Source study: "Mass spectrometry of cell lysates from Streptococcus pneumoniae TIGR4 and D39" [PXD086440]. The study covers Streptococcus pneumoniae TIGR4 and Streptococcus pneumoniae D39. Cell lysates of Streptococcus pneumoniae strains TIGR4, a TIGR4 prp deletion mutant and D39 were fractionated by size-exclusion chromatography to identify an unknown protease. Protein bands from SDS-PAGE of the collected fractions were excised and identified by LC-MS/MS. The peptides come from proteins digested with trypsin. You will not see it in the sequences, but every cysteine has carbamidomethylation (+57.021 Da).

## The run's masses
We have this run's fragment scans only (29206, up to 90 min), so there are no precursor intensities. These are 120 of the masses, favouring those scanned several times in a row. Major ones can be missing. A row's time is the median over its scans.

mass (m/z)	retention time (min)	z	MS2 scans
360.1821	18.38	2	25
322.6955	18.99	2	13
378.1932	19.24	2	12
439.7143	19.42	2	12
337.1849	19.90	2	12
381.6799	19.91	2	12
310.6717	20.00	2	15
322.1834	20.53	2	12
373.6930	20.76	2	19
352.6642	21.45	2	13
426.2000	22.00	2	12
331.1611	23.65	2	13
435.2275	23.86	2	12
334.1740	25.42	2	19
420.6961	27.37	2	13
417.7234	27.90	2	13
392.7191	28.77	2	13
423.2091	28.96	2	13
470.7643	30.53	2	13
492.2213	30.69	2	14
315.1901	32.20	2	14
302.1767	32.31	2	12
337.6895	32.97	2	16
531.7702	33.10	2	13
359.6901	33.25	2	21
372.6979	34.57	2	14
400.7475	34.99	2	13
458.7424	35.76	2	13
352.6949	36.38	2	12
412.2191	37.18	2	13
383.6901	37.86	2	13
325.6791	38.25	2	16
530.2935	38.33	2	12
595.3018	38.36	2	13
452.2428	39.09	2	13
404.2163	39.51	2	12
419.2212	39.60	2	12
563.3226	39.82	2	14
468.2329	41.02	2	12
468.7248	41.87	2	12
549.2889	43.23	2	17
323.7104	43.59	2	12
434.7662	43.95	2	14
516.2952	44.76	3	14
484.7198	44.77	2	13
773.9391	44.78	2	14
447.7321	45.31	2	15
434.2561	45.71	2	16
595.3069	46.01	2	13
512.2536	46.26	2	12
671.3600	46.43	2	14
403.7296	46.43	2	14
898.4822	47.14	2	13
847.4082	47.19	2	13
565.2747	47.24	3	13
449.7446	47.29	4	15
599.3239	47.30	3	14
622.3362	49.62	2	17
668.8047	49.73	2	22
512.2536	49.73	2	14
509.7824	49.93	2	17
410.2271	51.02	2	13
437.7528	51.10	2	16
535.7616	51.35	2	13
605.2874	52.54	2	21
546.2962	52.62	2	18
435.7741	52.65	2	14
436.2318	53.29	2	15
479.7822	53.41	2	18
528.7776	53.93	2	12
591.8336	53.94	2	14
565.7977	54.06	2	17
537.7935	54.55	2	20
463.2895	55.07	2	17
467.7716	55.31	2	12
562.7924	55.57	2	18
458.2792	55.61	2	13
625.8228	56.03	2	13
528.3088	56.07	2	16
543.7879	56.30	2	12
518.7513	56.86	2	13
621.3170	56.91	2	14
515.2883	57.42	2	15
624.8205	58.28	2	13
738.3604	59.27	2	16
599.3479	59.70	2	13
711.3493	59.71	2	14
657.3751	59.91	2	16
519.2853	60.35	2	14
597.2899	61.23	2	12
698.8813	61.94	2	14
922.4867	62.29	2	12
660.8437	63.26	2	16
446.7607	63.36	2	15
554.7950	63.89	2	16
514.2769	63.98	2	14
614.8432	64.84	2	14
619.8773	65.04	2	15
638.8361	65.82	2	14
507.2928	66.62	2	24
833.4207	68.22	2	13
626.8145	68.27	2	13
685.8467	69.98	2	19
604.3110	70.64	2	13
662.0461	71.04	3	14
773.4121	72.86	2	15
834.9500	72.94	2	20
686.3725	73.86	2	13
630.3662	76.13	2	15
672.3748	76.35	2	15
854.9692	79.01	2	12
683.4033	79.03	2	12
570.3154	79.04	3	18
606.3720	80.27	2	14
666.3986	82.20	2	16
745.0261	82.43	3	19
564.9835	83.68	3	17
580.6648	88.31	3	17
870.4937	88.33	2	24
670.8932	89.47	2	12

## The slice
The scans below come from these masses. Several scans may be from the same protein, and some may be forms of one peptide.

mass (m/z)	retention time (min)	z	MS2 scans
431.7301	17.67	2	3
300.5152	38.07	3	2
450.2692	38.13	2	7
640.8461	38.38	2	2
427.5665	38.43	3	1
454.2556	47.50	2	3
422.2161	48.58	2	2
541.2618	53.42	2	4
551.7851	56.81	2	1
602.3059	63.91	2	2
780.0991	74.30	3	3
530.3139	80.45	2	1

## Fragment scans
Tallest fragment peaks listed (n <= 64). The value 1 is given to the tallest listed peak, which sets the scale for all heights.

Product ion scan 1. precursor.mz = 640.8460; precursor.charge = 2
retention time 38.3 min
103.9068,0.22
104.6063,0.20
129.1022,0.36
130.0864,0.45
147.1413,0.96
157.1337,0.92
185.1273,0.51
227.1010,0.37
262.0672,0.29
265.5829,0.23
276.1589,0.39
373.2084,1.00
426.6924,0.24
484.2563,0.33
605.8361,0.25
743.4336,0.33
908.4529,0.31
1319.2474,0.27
Matched peaks: 129.10 is y(1)-H2O, 130.09 is y(1)-NH3, 157.13 is a(2), 185.13 is b(2), 227.10 is internal EP, 276.16 is y(2), 373.21 is y(3), 484.26 is y(8)^2, 743.43 is y(6)
Peptide call: ALESHKIEPEK (very high, 99%)

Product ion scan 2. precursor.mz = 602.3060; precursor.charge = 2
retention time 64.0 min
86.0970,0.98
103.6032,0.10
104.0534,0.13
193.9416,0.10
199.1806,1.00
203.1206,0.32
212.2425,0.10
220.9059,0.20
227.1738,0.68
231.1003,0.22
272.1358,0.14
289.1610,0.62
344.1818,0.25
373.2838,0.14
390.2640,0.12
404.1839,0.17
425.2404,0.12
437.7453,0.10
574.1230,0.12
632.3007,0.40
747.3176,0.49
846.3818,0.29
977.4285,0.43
Matched peaks: 86.10 is immonium L/I, 104.05 is immonium M, 199.18 is a(2), 227.17 is b(2), 272.14 is y(2)-NH3, 289.16 is y(2), 404.18 is y(3), 632.30 is y(5), 747.32 is y(6), 846.38 is y(7), 977.43 is y(8)
Peptide call: LIMVDLDDNR (very high, 99%)

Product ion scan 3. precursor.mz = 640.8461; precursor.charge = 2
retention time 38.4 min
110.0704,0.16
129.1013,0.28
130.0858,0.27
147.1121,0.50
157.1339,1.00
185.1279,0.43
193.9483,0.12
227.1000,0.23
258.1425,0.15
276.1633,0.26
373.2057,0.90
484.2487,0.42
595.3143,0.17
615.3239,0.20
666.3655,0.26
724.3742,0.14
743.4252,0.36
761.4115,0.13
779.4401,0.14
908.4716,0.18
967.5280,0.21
Same precursor as scan 1 and at about the same time. Recurring here: scan 1's b(2), y(3) and y(6).
Matched peaks: 110.07 is immonium H, 129.10 is y(1)-H2O, 130.09 is y(1)-NH3, 147.11 is y(1), 157.13 is a(2), 185.13 is b(2), 227.10 is internal EP, 258.14 is y(2)-H2O, 373.21 is y(3), 484.25 is y(4)-H2O, 615.32 is y(5), 666.37 is b(6), 743.43 is y(6), 779.44 is b(7), 908.47 is b(8), 967.53 is y(8)
Peptide call: ALESHKIEPEK (very high, 99%)

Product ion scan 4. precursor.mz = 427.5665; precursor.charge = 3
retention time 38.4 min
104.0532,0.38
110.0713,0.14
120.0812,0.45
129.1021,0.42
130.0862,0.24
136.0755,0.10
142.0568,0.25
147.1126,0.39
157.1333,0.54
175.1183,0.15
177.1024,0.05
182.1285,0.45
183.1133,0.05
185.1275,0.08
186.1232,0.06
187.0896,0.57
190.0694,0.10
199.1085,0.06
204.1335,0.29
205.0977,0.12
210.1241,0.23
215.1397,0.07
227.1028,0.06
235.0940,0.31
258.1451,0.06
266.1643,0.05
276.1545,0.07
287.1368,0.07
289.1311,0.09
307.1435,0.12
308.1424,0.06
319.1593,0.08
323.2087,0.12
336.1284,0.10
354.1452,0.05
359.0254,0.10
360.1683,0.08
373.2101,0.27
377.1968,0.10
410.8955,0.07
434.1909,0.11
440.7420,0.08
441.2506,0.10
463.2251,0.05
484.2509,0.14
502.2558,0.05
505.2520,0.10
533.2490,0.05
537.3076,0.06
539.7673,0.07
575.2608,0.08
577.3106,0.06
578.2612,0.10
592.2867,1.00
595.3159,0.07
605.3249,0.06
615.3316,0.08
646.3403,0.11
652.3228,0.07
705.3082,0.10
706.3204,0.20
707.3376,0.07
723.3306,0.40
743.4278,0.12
The same neutral mass as scan 3, at another charge and at about the same time. Shared peaks include scan 3's b(2), y(1), y(3), y(5) and y(6).
Matched peaks: 110.07 is immonium H, 129.10 is y(1)-H2O, 130.09 is y(1)-NH3, 147.11 is y(1), 157.13 is a(2), 185.13 is b(2), 258.15 is y(2)-H2O, 276.15 is y(2), 373.21 is y(3), 440.74 is y(7)^2, 502.26 is y(4), 605.32 is y(10)^2, 615.33 is y(5), 743.43 is y(6)
Peptide call: ALESHKIEPEK (very high, 99%)

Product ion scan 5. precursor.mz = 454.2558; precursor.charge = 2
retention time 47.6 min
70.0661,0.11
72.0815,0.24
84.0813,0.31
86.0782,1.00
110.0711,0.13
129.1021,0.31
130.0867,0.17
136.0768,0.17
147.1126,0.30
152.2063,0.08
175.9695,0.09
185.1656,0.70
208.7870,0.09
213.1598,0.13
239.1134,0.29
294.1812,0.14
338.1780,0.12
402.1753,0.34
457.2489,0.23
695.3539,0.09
Matched peaks: 72.08 is immonium V, 84.08 is immonium K-NH3, 110.07 is immonium H, 129.10 is y(1)-H2O, 130.09 is y(1)-NH3, 136.08 is immonium Y, 147.11 is y(1), 185.17 is a(2), 213.16 is b(2), 239.11 is internal TH, 294.18 is y(2), 402.18 is internal THY, 457.25 is y(3), 695.35 is y(5)
Peptide call: LVTHYFK (very high, 99%)

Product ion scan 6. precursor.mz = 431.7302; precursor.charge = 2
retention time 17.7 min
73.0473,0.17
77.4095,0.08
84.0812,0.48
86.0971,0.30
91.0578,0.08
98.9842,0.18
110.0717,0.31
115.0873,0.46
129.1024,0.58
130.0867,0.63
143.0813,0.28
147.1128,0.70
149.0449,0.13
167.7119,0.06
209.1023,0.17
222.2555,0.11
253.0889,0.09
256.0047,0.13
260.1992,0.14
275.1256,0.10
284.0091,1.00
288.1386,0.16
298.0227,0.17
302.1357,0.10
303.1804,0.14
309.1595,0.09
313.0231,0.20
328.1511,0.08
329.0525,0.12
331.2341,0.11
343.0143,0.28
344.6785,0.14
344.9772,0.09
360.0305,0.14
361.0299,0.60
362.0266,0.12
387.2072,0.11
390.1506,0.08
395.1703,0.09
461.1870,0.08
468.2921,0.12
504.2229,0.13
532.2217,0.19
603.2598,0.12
Matched peaks: 84.08 is immonium K-NH3, 86.10 is immonium L/I, 110.07 is immonium H, 115.09 is a(2), 129.10 is y(1)-H2O, 130.09 is y(1)-NH3, 143.08 is b(2), 147.11 is y(1), 260.20 is y(2), 302.14 is b(6)^2, 303.18 is y(5)^2, 331.23 is y(3), 387.21 is y(7)-H2O^2, 390.15 is internal DHH, 395.17 is b(4), 461.19 is internal ADHH, 468.29 is y(4), 532.22 is b(5), 603.26 is b(6)
Peptide call: AADHHAIK (very high, 99%)

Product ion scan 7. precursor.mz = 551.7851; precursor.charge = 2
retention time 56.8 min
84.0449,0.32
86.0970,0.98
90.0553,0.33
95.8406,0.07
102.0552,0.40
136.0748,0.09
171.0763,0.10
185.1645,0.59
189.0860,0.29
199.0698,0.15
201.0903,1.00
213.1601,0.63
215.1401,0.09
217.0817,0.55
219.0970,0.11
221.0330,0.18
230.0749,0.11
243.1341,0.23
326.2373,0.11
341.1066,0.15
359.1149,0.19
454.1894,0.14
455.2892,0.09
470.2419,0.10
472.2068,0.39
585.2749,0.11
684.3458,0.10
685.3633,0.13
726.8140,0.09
Matched peaks: 84.04 is immonium E-H2O, 86.10 is immonium L/I, 90.06 is y(1), 102.06 is immonium E, 185.16 is a(2), 189.09 is internal SE-CO, 199.07 is internal SE-H2O, 201.09 is y(2)-H2O, 213.16 is b(2), 215.14 is internal IE-CO, 217.08 is internal SE, 219.10 is y(2), 230.07 is internal ND, 243.13 is internal IE, 326.24 is b(3), 455.29 is b(4), 472.21 is internal IEND, 684.35 is b(6)
Peptide call: VIIENDISEA (very high, 99%)

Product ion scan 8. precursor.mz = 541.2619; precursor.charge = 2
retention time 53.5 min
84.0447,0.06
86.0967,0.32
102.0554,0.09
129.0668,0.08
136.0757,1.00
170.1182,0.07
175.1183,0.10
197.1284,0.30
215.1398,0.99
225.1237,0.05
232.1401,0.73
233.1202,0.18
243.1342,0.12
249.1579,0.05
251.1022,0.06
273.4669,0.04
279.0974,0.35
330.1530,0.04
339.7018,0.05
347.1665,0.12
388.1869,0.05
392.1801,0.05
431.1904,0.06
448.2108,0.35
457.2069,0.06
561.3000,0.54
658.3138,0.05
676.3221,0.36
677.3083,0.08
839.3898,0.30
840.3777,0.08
Matched peaks: 84.04 is immonium E-H2O, 86.10 is immonium L/I, 102.06 is a(1), 136.08 is immonium Y, 175.12 is y(1), 215.14 is a(2), 225.12 is b(2)-H2O, 232.14 is y(2), 243.13 is b(2), 251.10 is internal YD-CO, 279.10 is internal YD, 330.15 is y(6)-NH3^2, 347.17 is y(3), 388.19 is b(3)-H2O, 392.18 is internal IYD, 431.19 is y(4)-NH3, 448.21 is y(4), 561.30 is y(5), 658.31 is y(6)-H2O, 676.32 is y(6), 839.39 is y(7)
Peptide call: EIYDLTDGR (very high, 99%)

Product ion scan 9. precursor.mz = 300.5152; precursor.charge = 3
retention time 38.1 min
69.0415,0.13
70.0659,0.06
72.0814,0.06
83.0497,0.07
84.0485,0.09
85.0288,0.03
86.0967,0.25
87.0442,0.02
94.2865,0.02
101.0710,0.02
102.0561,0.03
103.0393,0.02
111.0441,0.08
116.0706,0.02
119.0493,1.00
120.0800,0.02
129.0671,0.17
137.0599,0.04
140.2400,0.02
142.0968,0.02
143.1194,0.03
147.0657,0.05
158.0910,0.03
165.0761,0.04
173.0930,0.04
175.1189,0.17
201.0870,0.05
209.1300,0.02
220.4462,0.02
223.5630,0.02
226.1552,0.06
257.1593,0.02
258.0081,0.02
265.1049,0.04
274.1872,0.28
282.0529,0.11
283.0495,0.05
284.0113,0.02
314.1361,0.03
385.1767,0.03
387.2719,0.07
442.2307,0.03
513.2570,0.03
Matched peaks: 70.07 is immonium P, 72.08 is immonium V, 86.10 is immonium L/I, 158.09 is y(1)-NH3, 175.12 is y(1), 209.13 is b(2)-NH3, 226.16 is b(2), 257.16 is y(2)-NH3, 274.19 is y(2), 314.14 is internal PTD, 387.27 is y(3), 442.23 is b(4)
Peptide call: KPTDAIVR (very high, 99%)

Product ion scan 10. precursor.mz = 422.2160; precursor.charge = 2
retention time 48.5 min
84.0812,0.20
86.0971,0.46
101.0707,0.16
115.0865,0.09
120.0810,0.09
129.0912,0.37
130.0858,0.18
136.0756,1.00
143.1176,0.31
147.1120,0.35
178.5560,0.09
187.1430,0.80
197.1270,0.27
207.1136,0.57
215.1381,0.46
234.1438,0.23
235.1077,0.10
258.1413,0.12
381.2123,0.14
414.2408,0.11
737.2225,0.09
Matched peaks: 84.08 is immonium K-NH3, 120.08 is immonium F, 130.09 is y(1)-NH3, 136.08 is immonium Y, 147.11 is y(1), 207.11 is a(2), 234.14 is y(2), 235.11 is b(2), 381.21 is y(3)
Peptide call: AYEVFSK (high, 90%)

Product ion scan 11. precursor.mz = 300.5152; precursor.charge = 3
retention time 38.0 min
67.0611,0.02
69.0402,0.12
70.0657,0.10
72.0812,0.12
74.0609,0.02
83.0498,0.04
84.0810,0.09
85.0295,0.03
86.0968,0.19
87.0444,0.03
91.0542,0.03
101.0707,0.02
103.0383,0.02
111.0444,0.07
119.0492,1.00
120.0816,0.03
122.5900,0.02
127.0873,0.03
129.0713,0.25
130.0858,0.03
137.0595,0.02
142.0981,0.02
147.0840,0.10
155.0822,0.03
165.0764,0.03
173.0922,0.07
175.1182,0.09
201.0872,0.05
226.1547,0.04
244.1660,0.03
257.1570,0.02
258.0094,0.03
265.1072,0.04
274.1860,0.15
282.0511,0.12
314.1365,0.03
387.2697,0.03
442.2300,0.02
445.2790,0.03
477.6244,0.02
Same precursor as scan 9 and at about the same time. Shared peaks include scan 9's b(2), b(4), y(1), y(2) and y(3).
Matched peaks: 70.07 is immonium P, 72.08 is immonium V, 74.06 is immonium T, 84.08 is immonium K-NH3, 86.10 is immonium L/I, 175.12 is y(1), 226.15 is b(2), 257.16 is y(2)-NH3, 274.19 is y(2), 387.27 is y(3), 442.23 is b(4)
Peptide call: KPTDAIVR (very high, 98%)

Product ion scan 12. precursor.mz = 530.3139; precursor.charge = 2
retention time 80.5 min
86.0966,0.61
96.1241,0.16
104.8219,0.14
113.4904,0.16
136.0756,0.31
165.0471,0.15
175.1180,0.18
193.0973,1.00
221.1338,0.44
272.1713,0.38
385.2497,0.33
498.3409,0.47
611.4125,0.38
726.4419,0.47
Matched peaks: 86.10 is immonium L/I, 136.08 is immonium Y, 175.12 is y(1), 193.10 is a(2), 272.17 is y(2), 385.25 is y(3), 498.34 is y(4), 611.41 is y(5), 726.44 is y(6)
Peptide call: GYLDLLIPR (very high, 99%)

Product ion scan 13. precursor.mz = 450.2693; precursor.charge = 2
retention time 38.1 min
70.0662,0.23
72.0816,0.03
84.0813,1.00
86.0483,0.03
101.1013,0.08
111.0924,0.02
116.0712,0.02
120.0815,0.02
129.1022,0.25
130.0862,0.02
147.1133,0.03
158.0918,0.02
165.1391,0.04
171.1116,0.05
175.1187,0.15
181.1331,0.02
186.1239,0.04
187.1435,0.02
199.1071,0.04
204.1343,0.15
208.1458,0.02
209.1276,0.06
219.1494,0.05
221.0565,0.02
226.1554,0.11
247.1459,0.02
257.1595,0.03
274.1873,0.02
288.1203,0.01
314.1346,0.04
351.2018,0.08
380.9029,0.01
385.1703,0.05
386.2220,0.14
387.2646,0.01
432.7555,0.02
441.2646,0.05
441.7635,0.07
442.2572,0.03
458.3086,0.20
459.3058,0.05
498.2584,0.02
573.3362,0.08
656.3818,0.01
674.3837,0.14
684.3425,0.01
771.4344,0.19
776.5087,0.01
Same neutral mass as scan 9, at another charge and at about the same time. Shared peaks include scan 9's b(2), y(1) and y(2).
Matched peaks: 70.07 is immonium P, 72.08 is immonium V, 84.08 is immonium K-NH3, 158.09 is y(1)-NH3, 171.11 is internal PT-CO, 175.12 is y(1), 199.11 is internal PT, 208.15 is b(2)-H2O, 209.13 is b(2)-NH3, 226.16 is b(2), 257.16 is y(2)-NH3, 274.19 is y(2), 288.12 is internal TDA, 314.13 is internal PTD, 385.17 is internal PTDA, 386.22 is y(7)^2, 441.26 is parent-H2O^2, 458.31 is y(4), 498.26 is internal PTDAI, 573.34 is y(5), 674.38 is y(6), 771.43 is y(7)
Peptide call: KPTDAIVR (very high, 99%)

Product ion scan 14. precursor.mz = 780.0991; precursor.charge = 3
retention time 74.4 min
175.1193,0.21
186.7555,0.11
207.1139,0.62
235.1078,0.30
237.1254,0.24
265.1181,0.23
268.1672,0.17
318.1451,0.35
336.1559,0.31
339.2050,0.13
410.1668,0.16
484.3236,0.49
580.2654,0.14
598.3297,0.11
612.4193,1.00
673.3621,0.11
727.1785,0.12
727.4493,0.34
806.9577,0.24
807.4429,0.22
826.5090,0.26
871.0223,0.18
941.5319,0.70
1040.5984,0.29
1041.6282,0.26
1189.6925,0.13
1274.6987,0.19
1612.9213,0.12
Matched peaks: 175.12 is y(1), 207.11 is a(2), 235.11 is b(2), 237.13 is internal YT-CO, 265.12 is internal YT, 268.17 is internal PGL, 318.15 is b(3)-H2O, 336.16 is b(3), 339.21 is internal PGLA, 484.32 is y(4), 580.27 is b(5)-H2O, 612.42 is y(5), 727.45 is y(6), 806.96 is y(15)^2, 826.51 is y(7), 941.53 is y(8), 1040.60 is y(9), 1274.70 is y(11), 1612.92 is y(15)
Peptide call: AYTYVKPGLASFVDVDKPVIR (very high, 99%)

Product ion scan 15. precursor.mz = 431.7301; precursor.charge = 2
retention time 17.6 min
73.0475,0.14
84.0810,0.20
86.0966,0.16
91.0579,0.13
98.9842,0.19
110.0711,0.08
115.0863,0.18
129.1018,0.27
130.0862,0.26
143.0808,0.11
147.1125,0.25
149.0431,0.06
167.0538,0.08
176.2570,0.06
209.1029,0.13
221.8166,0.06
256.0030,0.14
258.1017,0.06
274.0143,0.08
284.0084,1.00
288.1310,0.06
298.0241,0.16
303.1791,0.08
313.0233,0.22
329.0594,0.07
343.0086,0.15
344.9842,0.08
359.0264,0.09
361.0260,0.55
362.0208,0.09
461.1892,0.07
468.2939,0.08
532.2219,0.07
The same precursor as scan 6 and at about the same time. Recurring here: that scan's b(2), b(5), y(1), y(4) and y(5)^2.
Matched peaks: 84.08 is immonium K-NH3, 86.10 is immonium L/I, 110.07 is immonium H, 115.09 is a(2), 129.10 is y(1)-H2O, 130.09 is y(1)-NH3, 143.08 is b(2), 147.11 is y(1), 303.18 is y(5)^2, 461.19 is internal ADHH, 468.29 is y(4), 532.22 is b(5)
Peptide call: AADHHAIK (very high, 98%)

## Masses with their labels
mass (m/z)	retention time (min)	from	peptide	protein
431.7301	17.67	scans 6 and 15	AADHHAIK	Alcohol dehydrogenase, zinc-containing (A0A0H2ZRI0)
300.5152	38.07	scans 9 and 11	KPTDAIVR	Alcohol dehydrogenase, zinc-containing (A0A0H2ZRI0)
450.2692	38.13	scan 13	KPTDAIVR	Alcohol dehydrogenase, zinc-containing (A0A0H2ZRI0)
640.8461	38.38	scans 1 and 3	ALESHKIEPEK	Alcohol dehydrogenase, zinc-containing (A0A0H2ZRI0)
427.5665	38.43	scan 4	ALESHKIEPEK	Alcohol dehydrogenase, zinc-containing (A0A0H2ZRI0)
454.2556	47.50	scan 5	LVTHYFK	Alcohol dehydrogenase, zinc-containing (A0A0H2ZRI0)
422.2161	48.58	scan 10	AYEVFSK	Alcohol dehydrogenase, zinc-containing (A0A0H2ZRI0)
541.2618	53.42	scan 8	EIYDLTDGR	Alcohol dehydrogenase, zinc-containing (A0A0H2ZRI0)
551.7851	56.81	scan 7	VIIENDISEA	Alcohol dehydrogenase, zinc-containing (A0A0H2ZRI0)
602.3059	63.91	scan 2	LIMVDLDDNR	Alcohol dehydrogenase, zinc-containing (A0A0H2ZRI0)
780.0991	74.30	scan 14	AYTYVKPGLASFVDVDKPVIR	Alcohol dehydrogenase, zinc-containing (A0A0H2ZRI0)
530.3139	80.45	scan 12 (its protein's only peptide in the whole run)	GYLDLLIPR	proA (rests on one peptide)

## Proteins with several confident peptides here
- Scans 1, 2, 3, 4, 5, 6, 7, 8, 9, 10, 11, 13, 14 and 15: 9 peptides of Alcohol dehydrogenase, zinc-containing (SPD_1865, A0A0H2ZRI0). These scans cover residues 3-31, 195-204, 228-236, 304-321 and 328-352 of its 352 residues.